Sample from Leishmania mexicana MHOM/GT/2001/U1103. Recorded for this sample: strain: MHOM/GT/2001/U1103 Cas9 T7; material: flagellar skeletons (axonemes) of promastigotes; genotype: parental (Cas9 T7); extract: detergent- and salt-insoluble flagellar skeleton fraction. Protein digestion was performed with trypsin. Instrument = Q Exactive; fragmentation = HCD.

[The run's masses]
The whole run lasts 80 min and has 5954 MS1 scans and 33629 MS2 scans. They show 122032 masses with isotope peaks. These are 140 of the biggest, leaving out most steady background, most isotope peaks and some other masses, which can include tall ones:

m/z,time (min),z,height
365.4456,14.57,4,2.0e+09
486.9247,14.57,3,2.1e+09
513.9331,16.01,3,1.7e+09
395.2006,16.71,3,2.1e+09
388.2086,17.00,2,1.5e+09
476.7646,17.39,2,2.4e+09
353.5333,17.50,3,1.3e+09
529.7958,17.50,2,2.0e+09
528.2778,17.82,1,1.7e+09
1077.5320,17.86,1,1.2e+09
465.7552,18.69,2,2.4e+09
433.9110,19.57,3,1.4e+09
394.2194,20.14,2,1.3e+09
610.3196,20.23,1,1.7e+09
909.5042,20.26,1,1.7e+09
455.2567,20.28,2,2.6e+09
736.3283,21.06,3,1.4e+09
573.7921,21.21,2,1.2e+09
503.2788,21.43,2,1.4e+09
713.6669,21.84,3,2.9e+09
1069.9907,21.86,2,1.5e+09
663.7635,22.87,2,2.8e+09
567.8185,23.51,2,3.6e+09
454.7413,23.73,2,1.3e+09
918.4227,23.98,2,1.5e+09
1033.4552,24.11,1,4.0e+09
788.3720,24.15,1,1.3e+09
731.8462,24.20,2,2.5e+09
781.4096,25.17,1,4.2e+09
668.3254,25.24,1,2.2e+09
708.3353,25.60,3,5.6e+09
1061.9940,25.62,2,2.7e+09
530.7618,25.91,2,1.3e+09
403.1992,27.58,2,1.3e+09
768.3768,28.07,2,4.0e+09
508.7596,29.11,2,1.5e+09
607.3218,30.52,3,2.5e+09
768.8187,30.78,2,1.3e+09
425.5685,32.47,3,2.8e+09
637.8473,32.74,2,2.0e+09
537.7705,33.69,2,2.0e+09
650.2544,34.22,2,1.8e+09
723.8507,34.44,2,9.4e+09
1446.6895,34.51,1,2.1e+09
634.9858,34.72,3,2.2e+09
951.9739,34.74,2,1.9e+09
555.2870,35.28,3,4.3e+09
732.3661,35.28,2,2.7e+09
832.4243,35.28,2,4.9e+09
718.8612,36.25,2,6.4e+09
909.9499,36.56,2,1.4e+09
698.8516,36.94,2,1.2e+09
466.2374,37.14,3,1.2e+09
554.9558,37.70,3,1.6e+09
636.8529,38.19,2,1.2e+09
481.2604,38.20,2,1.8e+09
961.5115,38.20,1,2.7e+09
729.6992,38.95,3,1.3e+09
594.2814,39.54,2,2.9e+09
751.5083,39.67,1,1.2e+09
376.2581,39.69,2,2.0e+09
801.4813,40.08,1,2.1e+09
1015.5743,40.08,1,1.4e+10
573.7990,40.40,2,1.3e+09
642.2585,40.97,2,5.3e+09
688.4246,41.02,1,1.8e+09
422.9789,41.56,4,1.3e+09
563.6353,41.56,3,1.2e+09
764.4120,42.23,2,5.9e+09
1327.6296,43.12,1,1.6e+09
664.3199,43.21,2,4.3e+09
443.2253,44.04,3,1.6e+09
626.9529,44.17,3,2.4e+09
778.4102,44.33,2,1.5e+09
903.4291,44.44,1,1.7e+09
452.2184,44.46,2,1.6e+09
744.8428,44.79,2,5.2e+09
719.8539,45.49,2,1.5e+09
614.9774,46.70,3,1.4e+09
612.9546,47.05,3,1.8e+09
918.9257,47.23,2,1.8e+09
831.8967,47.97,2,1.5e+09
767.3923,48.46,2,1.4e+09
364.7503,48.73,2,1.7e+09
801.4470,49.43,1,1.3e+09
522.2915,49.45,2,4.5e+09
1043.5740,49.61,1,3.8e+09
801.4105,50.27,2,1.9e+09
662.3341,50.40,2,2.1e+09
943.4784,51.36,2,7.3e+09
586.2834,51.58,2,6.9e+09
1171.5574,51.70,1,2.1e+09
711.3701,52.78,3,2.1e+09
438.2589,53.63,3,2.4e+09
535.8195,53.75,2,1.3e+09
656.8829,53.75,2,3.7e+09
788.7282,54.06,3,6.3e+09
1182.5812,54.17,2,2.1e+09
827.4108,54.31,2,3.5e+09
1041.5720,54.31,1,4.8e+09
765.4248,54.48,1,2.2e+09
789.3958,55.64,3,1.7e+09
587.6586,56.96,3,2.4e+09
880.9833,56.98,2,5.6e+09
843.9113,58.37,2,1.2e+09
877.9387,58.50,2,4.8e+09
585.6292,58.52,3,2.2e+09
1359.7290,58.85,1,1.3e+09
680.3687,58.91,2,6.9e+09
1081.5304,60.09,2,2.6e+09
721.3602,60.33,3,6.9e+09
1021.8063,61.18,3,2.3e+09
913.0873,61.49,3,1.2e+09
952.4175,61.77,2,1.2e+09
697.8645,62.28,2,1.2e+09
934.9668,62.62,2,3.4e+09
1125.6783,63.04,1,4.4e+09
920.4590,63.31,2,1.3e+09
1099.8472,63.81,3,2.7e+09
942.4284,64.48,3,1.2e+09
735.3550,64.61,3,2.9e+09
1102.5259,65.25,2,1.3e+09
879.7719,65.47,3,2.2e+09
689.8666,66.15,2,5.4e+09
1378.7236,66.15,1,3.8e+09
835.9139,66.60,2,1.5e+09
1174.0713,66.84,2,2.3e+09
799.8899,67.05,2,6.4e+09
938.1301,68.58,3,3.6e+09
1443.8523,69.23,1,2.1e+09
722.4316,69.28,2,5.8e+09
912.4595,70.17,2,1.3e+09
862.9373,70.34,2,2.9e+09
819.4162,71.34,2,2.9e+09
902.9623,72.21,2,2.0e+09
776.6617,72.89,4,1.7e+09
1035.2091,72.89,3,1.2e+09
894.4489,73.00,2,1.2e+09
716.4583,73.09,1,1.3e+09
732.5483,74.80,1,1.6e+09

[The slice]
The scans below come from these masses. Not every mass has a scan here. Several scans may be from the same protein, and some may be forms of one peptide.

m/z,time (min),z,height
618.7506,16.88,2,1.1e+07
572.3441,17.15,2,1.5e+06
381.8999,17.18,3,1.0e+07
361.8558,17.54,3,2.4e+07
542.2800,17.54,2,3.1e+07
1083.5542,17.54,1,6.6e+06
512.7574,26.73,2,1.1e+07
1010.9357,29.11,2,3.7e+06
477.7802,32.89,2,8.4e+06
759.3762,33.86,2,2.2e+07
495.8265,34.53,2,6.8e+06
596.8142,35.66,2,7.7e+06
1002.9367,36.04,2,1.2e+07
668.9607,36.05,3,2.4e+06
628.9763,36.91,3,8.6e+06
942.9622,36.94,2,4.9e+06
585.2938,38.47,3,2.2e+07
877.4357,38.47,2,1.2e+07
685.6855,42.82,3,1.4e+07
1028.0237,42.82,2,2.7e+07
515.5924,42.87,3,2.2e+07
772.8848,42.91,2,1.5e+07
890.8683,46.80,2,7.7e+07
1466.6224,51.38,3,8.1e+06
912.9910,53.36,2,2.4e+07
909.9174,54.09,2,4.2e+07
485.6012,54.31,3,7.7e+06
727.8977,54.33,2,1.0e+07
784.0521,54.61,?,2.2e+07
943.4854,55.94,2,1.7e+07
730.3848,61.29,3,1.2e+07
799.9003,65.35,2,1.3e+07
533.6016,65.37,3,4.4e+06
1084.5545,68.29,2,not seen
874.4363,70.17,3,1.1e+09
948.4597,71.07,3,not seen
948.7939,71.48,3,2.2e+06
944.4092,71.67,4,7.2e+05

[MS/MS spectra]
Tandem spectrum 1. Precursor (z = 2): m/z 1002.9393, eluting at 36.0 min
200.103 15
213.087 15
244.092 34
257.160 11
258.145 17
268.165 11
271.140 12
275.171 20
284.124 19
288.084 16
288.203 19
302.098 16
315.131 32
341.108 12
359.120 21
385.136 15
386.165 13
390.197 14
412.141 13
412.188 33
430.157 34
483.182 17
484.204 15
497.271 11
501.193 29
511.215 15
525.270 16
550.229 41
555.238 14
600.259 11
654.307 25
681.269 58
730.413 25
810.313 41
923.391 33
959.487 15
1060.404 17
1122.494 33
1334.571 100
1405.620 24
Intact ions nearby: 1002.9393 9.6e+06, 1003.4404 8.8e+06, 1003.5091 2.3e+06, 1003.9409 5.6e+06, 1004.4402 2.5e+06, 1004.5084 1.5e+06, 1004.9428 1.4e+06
Putative peptide: AVADDGAAPDAQLEMC[+57.0215]DQK (confidence 0.99)
Annotated peaks:
200.10: internal AQ
213.09: internal PD
244.09: internal DQ
257.16: y2-H2O
258.15: y2-NH3
275.17: y2
284.12: internal APD
288.08: internal DDG
302.10: internal ADD
315.13: internal DAQ
359.12: internal ADDG
390.20: y3
511.22: b6-H2O
525.27: internal PDAQL
550.23: y4
600.26: b7
654.31: internal PDAQLE
681.27: y5
810.31: y6
923.39: y7
1122.49: y9
1334.57: y11
1405.62: y12

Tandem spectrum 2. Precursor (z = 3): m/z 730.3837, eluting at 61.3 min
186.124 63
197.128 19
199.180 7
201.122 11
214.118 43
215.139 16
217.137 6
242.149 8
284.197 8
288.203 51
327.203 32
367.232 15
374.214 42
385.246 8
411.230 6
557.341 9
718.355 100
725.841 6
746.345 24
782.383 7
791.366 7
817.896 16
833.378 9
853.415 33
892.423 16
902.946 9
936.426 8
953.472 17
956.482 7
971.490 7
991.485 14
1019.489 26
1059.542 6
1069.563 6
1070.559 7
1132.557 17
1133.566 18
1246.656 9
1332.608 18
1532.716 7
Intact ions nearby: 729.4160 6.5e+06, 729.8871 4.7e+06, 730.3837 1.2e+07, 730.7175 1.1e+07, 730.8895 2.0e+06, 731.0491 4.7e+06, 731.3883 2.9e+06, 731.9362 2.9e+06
Putative peptide: GLLTVAALTQFRGDGAEDAQR (confidence 0.90)
Annotated peaks:
242.15: internal VAA
284.20: b3
367.23: b4-H2O
374.21: y3
385.25: b4
725.84: y13(2+)
746.35: y7
782.38: y14(2+)
817.90: y15(2+)
853.42: y16(2+)
902.95: y17(2+)
953.47: y18(2+)
1332.61: y12-NH3

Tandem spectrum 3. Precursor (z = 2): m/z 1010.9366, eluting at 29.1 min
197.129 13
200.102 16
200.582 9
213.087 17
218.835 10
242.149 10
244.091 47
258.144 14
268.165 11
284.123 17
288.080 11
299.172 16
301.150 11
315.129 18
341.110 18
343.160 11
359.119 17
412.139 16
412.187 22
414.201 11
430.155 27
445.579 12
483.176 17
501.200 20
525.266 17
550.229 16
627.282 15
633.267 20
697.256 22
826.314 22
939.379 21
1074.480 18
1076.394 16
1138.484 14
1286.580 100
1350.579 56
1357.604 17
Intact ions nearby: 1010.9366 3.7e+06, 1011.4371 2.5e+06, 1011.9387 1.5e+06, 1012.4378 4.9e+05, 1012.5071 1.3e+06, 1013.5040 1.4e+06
Against scan 1, the neutral mass is about 15.99 Da heavier. The peaks in common include that scan's y4. Shifted by that mass: that scan's y5 to 697.26, y6 to 826.31, y7 to 939.38, y9 to 1138.48, y11 to 1350.58.
Putative peptide: AVADDGAAPDAQLEM[+15.9949]C[+57.0215]DQK (confidence 0.90)
Annotated peaks:
200.10: internal GAA
242.15: b3
244.09: internal DGA
258.14: y2-NH3
284.12: internal APD
288.08: internal DDG
315.13: internal DAQ
359.12: internal ADDG
525.27: internal PDAQL
550.23: y4
633.27: y5-CH4SO
697.26: y5
826.31: y6
939.38: y7
1074.48: y9-CH4SO
1138.48: y9
1350.58: y11
1357.60: y12-CH4SO

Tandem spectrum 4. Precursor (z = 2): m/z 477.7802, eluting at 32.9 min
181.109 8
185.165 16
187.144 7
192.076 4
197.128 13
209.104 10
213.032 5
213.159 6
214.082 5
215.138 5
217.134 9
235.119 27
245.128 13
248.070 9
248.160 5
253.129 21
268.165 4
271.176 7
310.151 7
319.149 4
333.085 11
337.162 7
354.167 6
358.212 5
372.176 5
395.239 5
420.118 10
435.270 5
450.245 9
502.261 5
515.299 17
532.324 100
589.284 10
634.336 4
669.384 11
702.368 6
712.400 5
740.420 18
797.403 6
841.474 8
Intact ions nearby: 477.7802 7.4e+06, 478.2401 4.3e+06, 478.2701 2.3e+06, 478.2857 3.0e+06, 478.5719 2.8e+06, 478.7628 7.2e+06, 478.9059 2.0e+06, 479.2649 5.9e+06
Putative peptide: LTAHPFLR (confidence 0.99)
Annotated peaks:
181.11: internal AH-CO
187.14: a2
197.13: b2-H2O
209.10: internal AH
215.14: b2
217.13: internal PF-CO
235.12: internal HP
245.13: internal PF
268.17: b3-H2O
271.18: y2-NH3
310.15: internal TAH
358.21: internal PFL
435.27: y3
515.30: y4-NH3
532.32: y4
669.38: y5
740.42: y6
841.47: y7

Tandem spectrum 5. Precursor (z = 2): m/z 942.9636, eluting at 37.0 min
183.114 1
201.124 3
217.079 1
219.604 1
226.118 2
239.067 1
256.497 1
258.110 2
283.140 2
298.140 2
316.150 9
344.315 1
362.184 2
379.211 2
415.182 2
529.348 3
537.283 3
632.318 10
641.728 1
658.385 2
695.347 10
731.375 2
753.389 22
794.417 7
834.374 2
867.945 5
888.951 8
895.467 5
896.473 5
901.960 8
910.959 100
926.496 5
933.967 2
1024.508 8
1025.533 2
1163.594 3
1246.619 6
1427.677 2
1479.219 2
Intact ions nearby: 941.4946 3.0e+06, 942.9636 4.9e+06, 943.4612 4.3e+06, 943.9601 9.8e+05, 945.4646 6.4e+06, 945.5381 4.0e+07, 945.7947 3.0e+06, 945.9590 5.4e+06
Putative peptide: LSDLEM[+15.9949]RETVGTGTFGR (confidence 0.99)
Annotated peaks:
183.11: b2-H2O
201.12: b2
298.14: b3-H2O
316.15: b3
362.18: y3-NH3
379.21: y3
537.28: y5
695.35: y7
794.42: y8
895.47: y9
896.47: y9+i
910.96: precursor-CH4SO(2+)
1024.51: y10
1163.59: y11-NH3

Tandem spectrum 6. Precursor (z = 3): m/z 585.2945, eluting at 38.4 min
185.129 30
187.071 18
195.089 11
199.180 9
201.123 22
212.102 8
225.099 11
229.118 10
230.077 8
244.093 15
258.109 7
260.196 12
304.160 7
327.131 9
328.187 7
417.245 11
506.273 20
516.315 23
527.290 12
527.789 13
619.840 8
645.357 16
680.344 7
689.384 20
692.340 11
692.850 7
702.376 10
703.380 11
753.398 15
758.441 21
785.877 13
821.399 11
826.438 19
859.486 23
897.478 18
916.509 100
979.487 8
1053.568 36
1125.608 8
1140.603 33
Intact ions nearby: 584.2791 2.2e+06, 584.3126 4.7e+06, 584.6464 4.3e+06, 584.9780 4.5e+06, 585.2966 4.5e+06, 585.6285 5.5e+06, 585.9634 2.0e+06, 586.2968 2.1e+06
Putative peptide: IAADNESHGTLEVLER (confidence 0.99)
Annotated peaks:
185.13: b2
187.07: internal AD
195.09: internal HG
201.12: internal EV-CO
225.10: internal SH
229.12: internal EV
230.08: internal DN
244.09: internal NE
258.11: internal AAD
304.16: y2
417.25: y3
516.32: y4
527.29: y9(2+)
527.79: y9(2+)+i
645.36: y5
692.34: y12(2+)
758.44: y6
859.49: y7
916.51: y8
1053.57: y9
1140.60: y10

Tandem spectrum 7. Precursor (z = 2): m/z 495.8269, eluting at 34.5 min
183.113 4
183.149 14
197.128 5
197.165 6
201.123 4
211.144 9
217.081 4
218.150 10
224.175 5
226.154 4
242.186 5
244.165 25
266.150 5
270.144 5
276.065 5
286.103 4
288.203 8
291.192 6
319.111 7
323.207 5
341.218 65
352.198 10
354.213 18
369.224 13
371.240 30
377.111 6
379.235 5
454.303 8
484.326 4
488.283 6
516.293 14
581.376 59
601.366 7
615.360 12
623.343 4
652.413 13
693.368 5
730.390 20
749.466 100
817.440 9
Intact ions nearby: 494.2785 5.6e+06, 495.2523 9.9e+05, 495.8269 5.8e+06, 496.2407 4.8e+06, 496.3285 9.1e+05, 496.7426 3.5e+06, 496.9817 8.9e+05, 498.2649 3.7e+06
Putative peptide: KIPAPIPVR (confidence 0.99)
Annotated peaks:
183.15: internal IP-CO
197.13: b4-NH3(2+)
211.14: internal IP
224.18: b2-H2O
242.19: b2
266.15: internal PAP
291.19: y5(2+)
354.21: y3-NH3
371.24: y3
379.24: internal IPAP
484.33: y4
581.38: y5
652.41: y6
749.47: y7
Probable second peptide in the scan: TC[+57.0215]DVFPPR, 2+, precursor 496.24. Ions: y3 369.22, b3 377.11, y4 516.29, y5 615.36, y6 730.39

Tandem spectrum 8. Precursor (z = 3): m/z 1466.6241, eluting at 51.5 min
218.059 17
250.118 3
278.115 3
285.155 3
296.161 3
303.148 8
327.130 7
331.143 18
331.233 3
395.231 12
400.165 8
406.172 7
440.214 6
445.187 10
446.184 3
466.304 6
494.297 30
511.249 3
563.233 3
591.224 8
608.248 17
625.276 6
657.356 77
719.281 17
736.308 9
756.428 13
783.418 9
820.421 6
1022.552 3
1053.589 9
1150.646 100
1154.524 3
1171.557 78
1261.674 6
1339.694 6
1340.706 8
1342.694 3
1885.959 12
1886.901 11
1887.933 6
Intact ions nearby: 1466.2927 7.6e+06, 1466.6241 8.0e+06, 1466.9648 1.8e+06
Putative peptide: no peptide assigned

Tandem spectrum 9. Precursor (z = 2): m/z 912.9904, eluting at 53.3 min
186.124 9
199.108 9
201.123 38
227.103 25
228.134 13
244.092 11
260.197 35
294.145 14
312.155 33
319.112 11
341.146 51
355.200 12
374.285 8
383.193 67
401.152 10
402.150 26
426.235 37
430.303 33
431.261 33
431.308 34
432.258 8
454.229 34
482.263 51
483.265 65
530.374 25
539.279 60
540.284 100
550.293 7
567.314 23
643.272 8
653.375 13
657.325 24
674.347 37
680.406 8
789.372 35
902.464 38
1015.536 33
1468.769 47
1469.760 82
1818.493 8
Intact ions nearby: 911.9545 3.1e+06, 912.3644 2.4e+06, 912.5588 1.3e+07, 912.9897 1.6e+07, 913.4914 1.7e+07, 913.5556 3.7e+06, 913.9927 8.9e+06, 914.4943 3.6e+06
Putative peptide: DLKPENILLDQDGNIK (confidence 0.90)
Annotated peaks:
201.12: a2
260.20: y2
341.15: internal PEN
355.20: internal KPE
431.26: y4
454.23: internal PENI
567.31: b10-H2O(2+)
657.33: y6-NH3
674.35: y6
789.37: y7
902.46: y8
1015.54: y9
1468.77: y13

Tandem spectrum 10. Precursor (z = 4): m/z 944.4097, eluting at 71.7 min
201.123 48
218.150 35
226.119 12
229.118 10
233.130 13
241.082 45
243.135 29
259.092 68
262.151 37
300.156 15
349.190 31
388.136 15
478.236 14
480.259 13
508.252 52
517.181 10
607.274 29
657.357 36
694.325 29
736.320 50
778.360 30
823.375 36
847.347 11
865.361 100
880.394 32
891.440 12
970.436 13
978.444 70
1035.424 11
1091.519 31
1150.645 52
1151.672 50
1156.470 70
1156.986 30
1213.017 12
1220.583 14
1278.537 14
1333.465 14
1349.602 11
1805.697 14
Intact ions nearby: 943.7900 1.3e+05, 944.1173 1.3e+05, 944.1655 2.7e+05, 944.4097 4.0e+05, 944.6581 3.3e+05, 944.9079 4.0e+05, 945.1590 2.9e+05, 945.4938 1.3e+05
Putative peptide: DALAHWEGVGDDSERDGGAEEDIEELLEEEEMAK with an M+1 precursor (confidence 0.90)
Annotated peaks:
201.12: y2-NH3
218.15: y2
229.12: internal DI
241.08: internal EE-H2O
243.14: internal IE
259.09: internal EE
300.16: b3
349.19: y3
388.14: internal EEE
478.24: y4
480.26: a5
508.25: b5
517.18: internal EEEE
607.27: y5
694.33: b6
736.32: y6
823.38: b7
847.35: y7-H2O
865.36: y7
880.39: b8
970.44: b27(3+)
978.44: y8
1091.52: y9
1156.47: b22(2+)
1213.02: b23(2+)
1220.58: y10
1349.60: y11

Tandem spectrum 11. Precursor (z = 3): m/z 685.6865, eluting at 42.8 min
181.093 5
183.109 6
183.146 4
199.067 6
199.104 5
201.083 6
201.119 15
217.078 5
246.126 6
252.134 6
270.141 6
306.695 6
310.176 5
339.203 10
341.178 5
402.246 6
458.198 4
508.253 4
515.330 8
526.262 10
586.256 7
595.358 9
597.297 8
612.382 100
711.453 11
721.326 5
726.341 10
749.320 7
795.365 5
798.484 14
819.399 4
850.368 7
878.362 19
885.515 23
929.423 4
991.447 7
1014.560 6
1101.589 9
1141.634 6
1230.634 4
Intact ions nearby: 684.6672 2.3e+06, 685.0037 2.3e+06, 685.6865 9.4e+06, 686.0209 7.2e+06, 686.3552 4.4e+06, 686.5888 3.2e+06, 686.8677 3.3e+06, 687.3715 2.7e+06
Putative peptide: EVPTAAGGAAESESSVPLQVR (confidence 0.90)
Annotated peaks:
306.70: y5(2+)
339.20: internal PLQ
402.25: y3
515.33: y4
595.36: y5-NH3
612.38: y5
711.45: y6
798.48: y7
885.52: y8
1014.56: y9
1101.59: y10
1230.63: y11

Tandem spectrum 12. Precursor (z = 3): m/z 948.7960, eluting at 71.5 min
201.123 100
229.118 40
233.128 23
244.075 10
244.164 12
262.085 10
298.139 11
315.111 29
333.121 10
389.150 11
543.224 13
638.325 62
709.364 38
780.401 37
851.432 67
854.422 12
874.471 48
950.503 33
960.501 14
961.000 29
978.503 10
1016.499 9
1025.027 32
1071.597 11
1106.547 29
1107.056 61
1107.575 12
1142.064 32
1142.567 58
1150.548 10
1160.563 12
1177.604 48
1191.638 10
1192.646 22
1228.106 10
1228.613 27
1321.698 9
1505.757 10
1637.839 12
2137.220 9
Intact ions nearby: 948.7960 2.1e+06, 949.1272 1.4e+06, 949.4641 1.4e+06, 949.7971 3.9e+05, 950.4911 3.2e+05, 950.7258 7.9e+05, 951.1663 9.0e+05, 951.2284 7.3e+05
Putative peptide: DIC[+57.0215]TAAYEGDTARVEQLVAAAGVYSGR with an M+1 precursor (confidence 0.99)
Annotated peaks:
201.12: a2
229.12: b2
244.08: internal C[+57.0215]T-H2O
262.09: internal C[+57.0215]T
315.11: internal C[+57.0215]TA-H2O
333.12: internal C[+57.0215]TA
389.15: b3
543.22: b5-H2O
638.33: y6
709.36: y7
780.40: y8
851.43: y9
874.47: y17(2+)
950.50: y10
960.50: y19(2+)
961.00: y19(2+)+i
1016.50: y20-NH3(2+)
1025.03: y20(2+)
1106.55: y21(2+)
1107.06: y21(2+)+i
1142.06: y22(2+)
1142.57: y22(2+)+i
1177.60: y23(2+)
1191.64: y12
1192.65: y12+i
1228.11: y24(2+)
1228.61: y24(2+)+i

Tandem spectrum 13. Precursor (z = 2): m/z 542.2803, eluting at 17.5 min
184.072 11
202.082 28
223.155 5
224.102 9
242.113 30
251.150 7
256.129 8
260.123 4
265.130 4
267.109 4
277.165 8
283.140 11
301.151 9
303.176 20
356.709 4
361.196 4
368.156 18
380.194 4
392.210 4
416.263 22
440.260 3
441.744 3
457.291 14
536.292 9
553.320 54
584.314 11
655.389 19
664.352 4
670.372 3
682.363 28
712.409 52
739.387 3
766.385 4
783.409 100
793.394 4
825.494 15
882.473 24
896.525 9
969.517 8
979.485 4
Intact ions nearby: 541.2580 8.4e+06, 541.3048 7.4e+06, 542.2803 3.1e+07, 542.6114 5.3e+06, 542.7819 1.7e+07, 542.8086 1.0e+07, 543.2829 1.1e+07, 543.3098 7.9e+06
Putative peptide: NSVTEHIQR (confidence 0.99)
Annotated peaks:
184.07: b2-H2O
202.08: b2
223.16: internal HI-CO
251.15: internal HI
267.11: internal EH
277.17: y4(2+)
283.14: b3-H2O
301.15: b3
303.18: y2
368.16: internal TEH
380.19: internal EHI
392.21: y6(2+)
416.26: y3
441.74: y7(2+)
536.29: y4-NH3
553.32: y4
664.35: y5-H2O
682.36: y5
766.39: y6-NH3
783.41: y6
882.47: y7
969.52: y8
Probable second peptide in the scan: STALGPTPGKR, 2+, precursor 542.81. Ions: b3 260.12, y4 457.29, y6 655.39, y7 712.41, y8 825.49

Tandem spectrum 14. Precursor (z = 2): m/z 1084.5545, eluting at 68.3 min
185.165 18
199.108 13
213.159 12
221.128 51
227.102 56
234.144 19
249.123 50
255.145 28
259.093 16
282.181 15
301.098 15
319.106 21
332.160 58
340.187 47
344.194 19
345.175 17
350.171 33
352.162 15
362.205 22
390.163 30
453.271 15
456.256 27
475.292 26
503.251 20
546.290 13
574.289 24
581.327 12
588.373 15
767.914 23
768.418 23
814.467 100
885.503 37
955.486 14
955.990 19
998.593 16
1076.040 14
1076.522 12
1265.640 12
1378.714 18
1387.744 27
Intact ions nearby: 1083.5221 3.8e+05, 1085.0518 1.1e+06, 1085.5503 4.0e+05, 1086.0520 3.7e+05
Putative peptide: TFTLC[+57.0215]GTPEYLAPEIIQSK (confidence 0.99)
Annotated peaks:
199.11: internal TP
221.13: a2
227.10: internal PE
234.14: y2
249.12: b2
282.18: internal LAP
301.10: internal C[+57.0215]GT-H2O
319.11: internal C[+57.0215]GT
332.16: b3-H2O
340.19: internal PEI
344.19: y3-H2O
345.18: y3-NH3
350.17: b3
362.21: y3
390.16: internal PEY
453.27: internal PEII
475.29: y4
503.25: internal PEYL
574.29: internal PEYLA
581.33: y10(2+)
588.37: y5
814.47: y7
885.50: y8
998.59: y9
1076.04: precursor-NH3(2+)
1387.74: y12

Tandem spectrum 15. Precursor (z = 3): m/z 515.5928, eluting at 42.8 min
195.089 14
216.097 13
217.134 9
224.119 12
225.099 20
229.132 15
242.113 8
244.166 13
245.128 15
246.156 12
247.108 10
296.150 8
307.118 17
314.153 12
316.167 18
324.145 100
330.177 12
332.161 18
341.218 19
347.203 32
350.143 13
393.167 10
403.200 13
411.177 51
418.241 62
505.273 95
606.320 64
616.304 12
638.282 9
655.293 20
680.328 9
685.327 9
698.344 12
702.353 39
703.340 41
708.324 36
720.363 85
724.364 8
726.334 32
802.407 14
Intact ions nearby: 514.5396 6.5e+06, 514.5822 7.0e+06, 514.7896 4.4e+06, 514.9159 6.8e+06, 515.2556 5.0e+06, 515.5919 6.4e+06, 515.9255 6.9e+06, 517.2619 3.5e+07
Putative peptide: WHSPFAVNTSATAR (confidence 0.99)
Annotated peaks:
216.10: internal NT
217.13: internal PF-CO
225.10: internal HS
229.13: y2-NH3
245.13: internal PF
246.16: y2
296.15: a2
316.17: internal PFA
324.15: b2
330.18: y3-NH3
332.16: internal SPF
347.20: y3
393.17: b3-H2O
403.20: internal SPFA
411.18: b3
418.24: y4
505.27: y5
606.32: y6
655.29: b5
698.34: a6
702.35: y7-H2O
703.34: y7-NH3
708.32: b6-H2O
720.36: y7
726.33: b6
802.41: y8-NH3

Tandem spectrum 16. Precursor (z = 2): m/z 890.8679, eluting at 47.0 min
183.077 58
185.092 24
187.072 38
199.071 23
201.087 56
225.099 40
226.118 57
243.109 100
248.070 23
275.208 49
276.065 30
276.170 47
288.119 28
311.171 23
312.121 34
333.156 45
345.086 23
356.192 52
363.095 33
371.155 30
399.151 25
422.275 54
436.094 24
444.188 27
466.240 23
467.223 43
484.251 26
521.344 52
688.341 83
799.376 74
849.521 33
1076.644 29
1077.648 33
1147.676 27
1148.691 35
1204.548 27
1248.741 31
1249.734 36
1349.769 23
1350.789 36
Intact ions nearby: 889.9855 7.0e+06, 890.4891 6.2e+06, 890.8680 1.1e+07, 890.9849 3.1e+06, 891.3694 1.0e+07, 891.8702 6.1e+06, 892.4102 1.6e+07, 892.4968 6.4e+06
Putative peptide: no reliable match
Some peaks fit a peptide that may have been co-isolated: GSVGETTANLNTIVFKK, 2+, precursor 889.99. Ions: y2 275.21, y3 422.28, y4 521.34, y7 849.52, y9 1076.64, y10 1147.68

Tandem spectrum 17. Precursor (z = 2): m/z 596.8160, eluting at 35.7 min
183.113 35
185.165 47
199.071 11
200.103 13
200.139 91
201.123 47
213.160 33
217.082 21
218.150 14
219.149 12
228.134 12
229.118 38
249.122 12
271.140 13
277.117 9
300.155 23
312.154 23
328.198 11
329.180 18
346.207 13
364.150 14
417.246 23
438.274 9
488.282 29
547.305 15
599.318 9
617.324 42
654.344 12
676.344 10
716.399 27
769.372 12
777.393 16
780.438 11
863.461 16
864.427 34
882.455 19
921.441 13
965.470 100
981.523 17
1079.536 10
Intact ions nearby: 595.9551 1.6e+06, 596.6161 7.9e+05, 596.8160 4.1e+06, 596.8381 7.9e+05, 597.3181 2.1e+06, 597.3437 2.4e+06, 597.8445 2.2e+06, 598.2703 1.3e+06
Putative peptide: LSEFVEAAQAK (confidence 0.99)
Annotated peaks:
183.11: b2-H2O
200.14: y2-H2O
201.12: b2
218.15: y2
271.14: internal AAQ
300.16: internal VEA
312.15: b3-H2O
328.20: y3-H2O
329.18: y3-NH3
346.21: y3
364.15: internal SEF
417.25: y4
488.28: y5
599.32: y6-H2O
617.32: y6
716.40: y7
863.46: y8
1079.54: y10
Probable second peptide in the scan: VLVLDTDYKK, 2+, precursor 597.34. Ions: b2 213.16, y3 438.27, y5 654.34, y6 769.37, y7 882.46, y8 981.52

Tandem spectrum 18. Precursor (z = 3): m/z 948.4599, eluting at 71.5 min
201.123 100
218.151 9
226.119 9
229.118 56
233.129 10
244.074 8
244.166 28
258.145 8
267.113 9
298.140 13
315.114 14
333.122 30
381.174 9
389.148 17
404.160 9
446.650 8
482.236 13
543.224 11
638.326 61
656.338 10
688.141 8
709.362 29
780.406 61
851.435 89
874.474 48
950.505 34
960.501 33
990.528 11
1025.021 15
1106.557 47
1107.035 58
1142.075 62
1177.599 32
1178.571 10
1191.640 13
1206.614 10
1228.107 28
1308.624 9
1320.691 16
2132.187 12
Putative peptide: DIC[+57.0215]TAAYEGDTARVEQLVAAAGVYSGR (confidence 0.99)
Annotated peaks:
201.12: a2
229.12: b2
315.11: internal C[+57.0215]TA-H2O
333.12: internal C[+57.0215]TA
389.15: b3
404.16: internal C[+57.0215]TAA
482.24: y4
543.22: b5-H2O
638.33: y6
709.36: y7
780.41: y8
851.44: y9
874.47: y17(2+)
950.51: y10
960.50: y19(2+)
1025.02: y20(2+)
1106.56: y21(2+)
1142.08: y22(2+)
1177.60: y23(2+)
1191.64: y12
1228.11: y24(2+)
1320.69: y13

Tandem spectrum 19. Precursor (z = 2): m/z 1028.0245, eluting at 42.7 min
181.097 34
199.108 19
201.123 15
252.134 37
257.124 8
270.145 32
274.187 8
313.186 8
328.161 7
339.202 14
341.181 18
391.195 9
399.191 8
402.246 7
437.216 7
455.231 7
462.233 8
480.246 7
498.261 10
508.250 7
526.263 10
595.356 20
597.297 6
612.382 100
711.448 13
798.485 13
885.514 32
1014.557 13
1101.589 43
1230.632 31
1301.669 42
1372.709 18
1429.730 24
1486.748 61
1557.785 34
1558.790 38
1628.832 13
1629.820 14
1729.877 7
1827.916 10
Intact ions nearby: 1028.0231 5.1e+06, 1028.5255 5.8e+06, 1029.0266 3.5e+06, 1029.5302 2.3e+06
The same neutral mass as scan 11, in a different charge state and at about the same time. The peaks in common include that scan's y3, y5, y6, y7, y8, y9, y10 and y11.
Putative peptide: EVPTAAGGAAESESSVPLQVR (confidence 0.99)
Annotated peaks:
181.10: internal PT-H2O
199.11: internal PT
201.12: a2
252.13: internal PTA-H2O
257.12: internal AAGG
270.15: internal PTA
274.19: y2
339.20: internal PLQ
341.18: internal PTAA
402.25: y3
480.25: b5-H2O
498.26: b5
595.36: y5-NH3
612.38: y5
711.45: y6
798.49: y7
885.51: y8
1014.56: y9
1101.59: y10
1230.63: y11
1301.67: y12
1372.71: y13
1429.73: y14
1486.75: y15
1557.79: y16
1558.79: y16+i
1628.83: y17
1729.88: y18

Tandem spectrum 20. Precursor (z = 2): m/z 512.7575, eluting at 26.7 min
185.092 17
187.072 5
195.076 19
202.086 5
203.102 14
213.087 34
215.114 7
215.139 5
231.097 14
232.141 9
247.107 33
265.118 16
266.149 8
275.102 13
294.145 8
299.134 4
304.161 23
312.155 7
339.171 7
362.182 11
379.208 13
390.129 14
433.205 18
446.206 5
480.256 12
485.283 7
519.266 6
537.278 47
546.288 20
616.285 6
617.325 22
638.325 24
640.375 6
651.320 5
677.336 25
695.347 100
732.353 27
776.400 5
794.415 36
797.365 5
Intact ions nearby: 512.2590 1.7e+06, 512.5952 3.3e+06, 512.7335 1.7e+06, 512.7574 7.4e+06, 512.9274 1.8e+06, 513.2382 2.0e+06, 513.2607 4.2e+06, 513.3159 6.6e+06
Compared with scan 5, the neutral mass is about 860.41 Da lighter. The peaks in common include scan 5's y3, y5, y7 and y8.
Putative peptide: ETVGTGTFGR (confidence 0.99)
Annotated peaks:
203.10: a2
213.09: b2-H2O
215.11: y2-NH3
231.10: b2
232.14: y2
312.16: b3-H2O
339.17: y7-H2O(2+)
362.18: y3-NH3
379.21: y3
480.26: y4
519.27: y5-H2O
537.28: y5
638.33: y6
677.34: y7-H2O
695.35: y7
776.40: y8-H2O
794.42: y8

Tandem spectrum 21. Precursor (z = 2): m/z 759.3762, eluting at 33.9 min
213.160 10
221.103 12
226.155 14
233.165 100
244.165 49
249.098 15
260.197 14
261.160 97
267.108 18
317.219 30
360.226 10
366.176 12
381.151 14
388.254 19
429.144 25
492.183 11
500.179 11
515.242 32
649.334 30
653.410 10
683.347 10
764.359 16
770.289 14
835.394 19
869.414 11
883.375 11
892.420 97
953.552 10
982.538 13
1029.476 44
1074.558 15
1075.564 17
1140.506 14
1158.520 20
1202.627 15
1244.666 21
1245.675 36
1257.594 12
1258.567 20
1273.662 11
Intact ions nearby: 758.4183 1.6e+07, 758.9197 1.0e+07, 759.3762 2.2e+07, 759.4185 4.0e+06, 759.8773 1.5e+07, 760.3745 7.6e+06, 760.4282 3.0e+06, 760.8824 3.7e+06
Putative peptide: FLVEHGADC[+57.0215]TAGLK (confidence 0.99)
Annotated peaks:
213.16: internal LV
233.17: a2
249.10: internal EH-H2O
260.20: y2
261.16: b2
267.11: internal EH
317.22: y3
360.23: b3
366.18: internal VEH
381.15: internal HGAD
388.25: y4
515.24: y10(2+)
649.33: y6
683.35: b6
764.36: y7
835.39: y8
869.41: b8
892.42: y9
1029.48: y10
1140.51: y11-H2O
1158.52: y11
1257.59: y12

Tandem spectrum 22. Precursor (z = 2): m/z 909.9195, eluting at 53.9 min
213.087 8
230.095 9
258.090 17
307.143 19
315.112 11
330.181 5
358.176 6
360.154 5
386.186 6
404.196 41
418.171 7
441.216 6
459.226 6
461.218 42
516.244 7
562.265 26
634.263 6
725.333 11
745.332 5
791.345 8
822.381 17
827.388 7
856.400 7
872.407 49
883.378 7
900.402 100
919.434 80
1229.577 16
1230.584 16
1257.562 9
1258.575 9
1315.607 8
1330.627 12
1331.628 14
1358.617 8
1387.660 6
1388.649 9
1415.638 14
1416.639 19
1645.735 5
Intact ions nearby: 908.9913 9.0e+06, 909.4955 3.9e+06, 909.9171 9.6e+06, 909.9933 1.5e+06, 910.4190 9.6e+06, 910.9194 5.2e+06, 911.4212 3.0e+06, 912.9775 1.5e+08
Putative peptide: not identified

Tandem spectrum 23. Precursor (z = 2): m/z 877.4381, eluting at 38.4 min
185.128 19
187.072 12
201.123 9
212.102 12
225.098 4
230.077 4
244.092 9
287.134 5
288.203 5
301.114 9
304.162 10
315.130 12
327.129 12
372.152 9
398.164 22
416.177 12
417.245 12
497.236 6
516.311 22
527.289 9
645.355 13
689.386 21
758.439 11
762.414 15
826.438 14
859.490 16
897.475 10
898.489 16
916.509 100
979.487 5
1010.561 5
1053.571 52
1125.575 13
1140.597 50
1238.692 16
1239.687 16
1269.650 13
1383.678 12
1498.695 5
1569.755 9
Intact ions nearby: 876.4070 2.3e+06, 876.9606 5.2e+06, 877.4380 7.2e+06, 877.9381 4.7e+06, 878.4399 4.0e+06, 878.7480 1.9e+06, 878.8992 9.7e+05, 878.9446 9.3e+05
Same neutral mass as scan 6, in a different charge state and at about the same time. Recurring here: scan 6's y4, y5, y6, y7, y8, y9, y9(2+) and y10.
Putative peptide: IAADNESHGTLEVLER (confidence 0.99)
Annotated peaks:
185.13: b2
187.07: internal AD
225.10: internal SH
230.08: internal DN
244.09: internal NE
287.13: y2-NH3
301.11: internal ADN
304.16: y2
372.15: internal AADN
417.25: y3
516.31: y4
527.29: y9(2+)
645.36: y5
758.44: y6
859.49: y7
898.49: y8-H2O
916.51: y8
1053.57: y9
1140.60: y10
1269.65: y11
1383.68: y12
1498.70: y13
1569.76: y14

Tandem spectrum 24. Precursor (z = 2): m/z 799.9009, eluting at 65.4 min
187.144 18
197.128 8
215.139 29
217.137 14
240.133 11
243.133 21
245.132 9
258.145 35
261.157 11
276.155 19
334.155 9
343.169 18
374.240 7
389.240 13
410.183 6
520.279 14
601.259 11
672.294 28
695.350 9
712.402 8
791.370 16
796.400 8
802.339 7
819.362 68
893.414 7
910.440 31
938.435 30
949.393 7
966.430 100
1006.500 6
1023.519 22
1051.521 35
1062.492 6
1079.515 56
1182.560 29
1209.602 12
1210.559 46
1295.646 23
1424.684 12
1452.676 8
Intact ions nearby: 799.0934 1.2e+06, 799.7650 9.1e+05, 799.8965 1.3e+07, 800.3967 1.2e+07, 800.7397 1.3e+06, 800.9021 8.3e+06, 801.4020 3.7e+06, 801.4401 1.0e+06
Putative peptide: RADEEAFFIMLEK (confidence 0.99)
Annotated peaks:
215.14: internal LE-CO
217.14: internal IM-CO
243.13: internal LE
245.13: internal IM
258.15: y2-H2O
276.16: y2
343.17: b3
389.24: y3
410.18: b7(2+)
520.28: y4
601.26: b5
672.29: b6
791.37: a7
802.34: b7-NH3
819.36: b7
938.44: a8
966.43: b8
1051.52: a9
1062.49: b9-NH3
1079.52: b9
1182.56: a10
1210.56: b10
1424.68: y12-H2O
1452.68: b12

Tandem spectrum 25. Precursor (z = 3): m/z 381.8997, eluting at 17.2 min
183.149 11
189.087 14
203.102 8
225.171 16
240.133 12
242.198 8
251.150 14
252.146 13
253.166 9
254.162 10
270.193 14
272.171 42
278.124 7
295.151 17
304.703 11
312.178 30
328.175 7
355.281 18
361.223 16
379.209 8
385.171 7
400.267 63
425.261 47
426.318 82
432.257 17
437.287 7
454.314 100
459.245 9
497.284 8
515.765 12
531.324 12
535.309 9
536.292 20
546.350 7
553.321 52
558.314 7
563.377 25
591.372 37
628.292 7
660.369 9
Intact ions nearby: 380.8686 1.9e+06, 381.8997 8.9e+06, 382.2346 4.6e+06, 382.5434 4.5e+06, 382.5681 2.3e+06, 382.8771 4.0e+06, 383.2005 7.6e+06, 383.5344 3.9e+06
Putative peptide: RLLAHQLHR (confidence 0.99)
Annotated peaks:
242.20: a2
251.15: internal LH
253.17: b2-NH3
270.19: b2
295.15: y2-NH3
312.18: y2
355.28: a3
379.21: internal HQL
425.26: y3
426.32: a4
437.29: b4-NH3
454.31: b4
535.31: y4-H2O
536.29: y4-NH3
553.32: y4
563.38: a5
591.37: b5

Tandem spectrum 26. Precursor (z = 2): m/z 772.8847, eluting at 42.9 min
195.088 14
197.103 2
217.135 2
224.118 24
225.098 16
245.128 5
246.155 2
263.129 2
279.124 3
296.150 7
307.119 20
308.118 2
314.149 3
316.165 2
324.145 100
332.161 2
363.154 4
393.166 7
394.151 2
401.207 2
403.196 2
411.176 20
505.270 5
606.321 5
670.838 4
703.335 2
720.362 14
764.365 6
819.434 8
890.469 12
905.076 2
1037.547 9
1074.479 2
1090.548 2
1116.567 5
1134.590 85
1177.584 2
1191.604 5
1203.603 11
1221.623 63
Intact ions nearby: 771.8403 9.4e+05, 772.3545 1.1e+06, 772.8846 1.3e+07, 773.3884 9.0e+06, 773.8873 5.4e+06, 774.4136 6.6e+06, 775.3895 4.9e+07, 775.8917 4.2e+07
The same neutral mass as scan 15, in a different charge state and at about the same time. The peaks in common include scan 15's b2, b3, y2, y5, y6 and y7.
Putative peptide: WHSPFAVNTSATAR (confidence 0.99)
Annotated peaks:
197.10: internal HS-CO
217.14: internal PF-CO
225.10: internal HS
245.13: internal PF
246.16: y2
296.15: a2
314.15: internal SPF-H2O
316.17: internal PFA
324.15: b2
332.16: internal SPF
393.17: b3-H2O
403.20: internal SPFA
411.18: b3
505.27: y5
606.32: y6
670.84: y13-H2O(2+)
703.34: y7-NH3
720.36: y7
764.37: precursor-NH3(2+)
819.43: y8
890.47: y9
1037.55: y10
1116.57: y11-H2O
1134.59: y11
1203.60: y12-H2O
1221.62: y12

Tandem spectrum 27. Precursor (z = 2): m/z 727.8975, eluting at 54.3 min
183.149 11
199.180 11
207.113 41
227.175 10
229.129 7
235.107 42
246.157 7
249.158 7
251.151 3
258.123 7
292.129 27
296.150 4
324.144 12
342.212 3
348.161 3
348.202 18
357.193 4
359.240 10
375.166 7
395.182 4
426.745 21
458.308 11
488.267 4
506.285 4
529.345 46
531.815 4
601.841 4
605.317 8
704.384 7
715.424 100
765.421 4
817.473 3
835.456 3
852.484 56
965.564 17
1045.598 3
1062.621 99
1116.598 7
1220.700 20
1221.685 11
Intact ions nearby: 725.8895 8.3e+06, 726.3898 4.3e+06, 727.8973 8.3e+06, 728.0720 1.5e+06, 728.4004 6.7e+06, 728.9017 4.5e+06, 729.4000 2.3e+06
Putative peptide: YAGTPLHWAVLAR (confidence 0.99)
Annotated peaks:
207.11: a2
229.13: y2-NH3
235.11: b2
246.16: y2
251.15: internal LH
258.12: internal WA
292.13: b3
296.15: internal HW-CO
324.14: internal HW
342.21: y3-NH3
348.20: internal PLH
357.19: internal WAV
359.24: y3
375.17: b4-H2O
395.18: internal HWA
426.75: y7(2+)
458.31: y4
529.35: y5
531.82: y9(2+)
601.84: y11-H2O(2+)
605.32: internal PLHWA
704.38: internal PLHWAV
715.42: y6
835.46: y7-NH3
852.48: y7
965.56: y8
1045.60: y9-NH3
1062.62: y9

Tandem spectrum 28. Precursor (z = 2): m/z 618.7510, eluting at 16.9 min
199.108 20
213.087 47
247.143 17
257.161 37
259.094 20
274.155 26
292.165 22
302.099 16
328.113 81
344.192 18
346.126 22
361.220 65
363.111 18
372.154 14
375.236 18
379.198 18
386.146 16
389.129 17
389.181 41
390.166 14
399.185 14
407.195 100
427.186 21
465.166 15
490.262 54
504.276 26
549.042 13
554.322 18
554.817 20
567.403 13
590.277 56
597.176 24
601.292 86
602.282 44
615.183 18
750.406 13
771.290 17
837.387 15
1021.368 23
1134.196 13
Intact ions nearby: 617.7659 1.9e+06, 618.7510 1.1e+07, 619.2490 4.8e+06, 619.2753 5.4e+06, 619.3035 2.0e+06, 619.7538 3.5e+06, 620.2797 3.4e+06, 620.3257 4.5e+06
Putative peptide: unknown

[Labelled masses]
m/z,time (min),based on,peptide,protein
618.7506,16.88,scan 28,unknown,-
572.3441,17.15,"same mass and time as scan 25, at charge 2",RLLAHQLHR,Uncharacterized protein (E9AKD1)
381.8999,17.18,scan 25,RLLAHQLHR,Uncharacterized protein (E9AKD1)
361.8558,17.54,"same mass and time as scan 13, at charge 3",NSVTEHIQR,Uncharacterized protein (E9AKD1)
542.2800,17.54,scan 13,NSVTEHIQR,Uncharacterized protein (E9AKD1)
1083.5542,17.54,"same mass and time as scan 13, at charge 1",NSVTEHIQR,Uncharacterized protein (E9AKD1)
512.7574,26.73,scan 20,ETVGTGTFGR,Protein kinase A catalytic subunit (E9ARP5)
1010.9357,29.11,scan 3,AVADDGAAPDAQLEM[+15.9949]C[+57.0215]DQK,Uncharacterized protein (E9AKD1)
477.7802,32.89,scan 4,LTAHPFLR,Uncharacterized protein (E9AKD1)
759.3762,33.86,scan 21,FLVEHGADC[+57.0215]TAGLK,Uncharacterized protein (E9AKD1)
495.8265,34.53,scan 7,KIPAPIPVR,Protein kinase A catalytic subunit (E9ARP5)
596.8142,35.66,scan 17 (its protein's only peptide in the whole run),LSEFVEAAQAK,Actin interacting protein-like protein (E9AW96) (rests on one peptide)
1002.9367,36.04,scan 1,AVADDGAAPDAQLEMC[+57.0215]DQK,Uncharacterized protein (E9AKD1)
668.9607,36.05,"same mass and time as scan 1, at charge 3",AVADDGAAPDAQLEMC[+57.0215]DQK,Uncharacterized protein (E9AKD1)
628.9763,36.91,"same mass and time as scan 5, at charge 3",LSDLEM[+15.9949]RETVGTGTFGR,Protein kinase A catalytic subunit (E9ARP5)
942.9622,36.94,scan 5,LSDLEM[+15.9949]RETVGTGTFGR,Protein kinase A catalytic subunit (E9ARP5)
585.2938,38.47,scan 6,IAADNESHGTLEVLER,Uncharacterized protein (E9AKD1)
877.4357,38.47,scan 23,IAADNESHGTLEVLER,Uncharacterized protein (E9AKD1)
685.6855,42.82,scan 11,EVPTAAGGAAESESSVPLQVR,Uncharacterized protein (E9AKD1)
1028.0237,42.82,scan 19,EVPTAAGGAAESESSVPLQVR,Uncharacterized protein (E9AKD1)
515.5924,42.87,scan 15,WHSPFAVNTSATAR,Uncharacterized protein (E9AKD1)
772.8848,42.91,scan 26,WHSPFAVNTSATAR,Uncharacterized protein (E9AKD1)
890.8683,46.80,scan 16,unknown,-
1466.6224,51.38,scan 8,unknown,-
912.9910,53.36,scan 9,DLKPENILLDQDGNIK,Protein kinase A catalytic subunit (E9ARP5)
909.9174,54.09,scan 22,unknown,-
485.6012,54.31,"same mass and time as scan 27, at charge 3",YAGTPLHWAVLAR,Uncharacterized protein (E9AKD1)
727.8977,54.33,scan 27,YAGTPLHWAVLAR,Uncharacterized protein (E9AKD1)
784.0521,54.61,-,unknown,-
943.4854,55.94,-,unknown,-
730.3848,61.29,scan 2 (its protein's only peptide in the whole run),GLLTVAALTQFRGDGAEDAQR,Uncharacterized protein (E9B2G2) (rests on one peptide)
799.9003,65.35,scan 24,RADEEAFFIMLEK,Uncharacterized protein (E9AKD1)
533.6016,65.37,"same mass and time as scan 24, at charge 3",RADEEAFFIMLEK,Uncharacterized protein (E9AKD1)
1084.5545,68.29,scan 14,TFTLC[+57.0215]GTPEYLAPEIIQSK,Protein kinase A catalytic subunit (E9ARP5)
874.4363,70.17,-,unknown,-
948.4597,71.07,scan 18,DIC[+57.0215]TAAYEGDTARVEQLVAAAGVYSGR,Uncharacterized protein (E9AKD1)
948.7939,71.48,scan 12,DIC[+57.0215]TAAYEGDTARVEQLVAAAGVYSGR with an M+1 precursor,Uncharacterized protein (E9AKD1)
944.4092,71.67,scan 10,DALAHWEGVGDDSERDGGAEEDIEELLEEEEMAK with an M+1 precursor,Uncharacterized protein (E9AKD1)

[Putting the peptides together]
- Scans 1, 3, 4, 6, 10, 11, 12, 13, 15, 18, 19, 21, 23, 24, 25, 26 and 27: 12 peptides of Uncharacterized protein (LMXM_05_0260, E9AKD1). These scans cover residues 7-89, 154-171, 196-216, 225-237, 244-276, 286-301 and 310-322 of its 390 residues.
- Scans 5, 7, 9, 14 and 20: 5 peptides of Protein kinase A catalytic subunit (LMXM_18_1080, E9ARP5). These scans cover residues 12-28, 138-153, 167-185 and 281-289 of its 332 residues.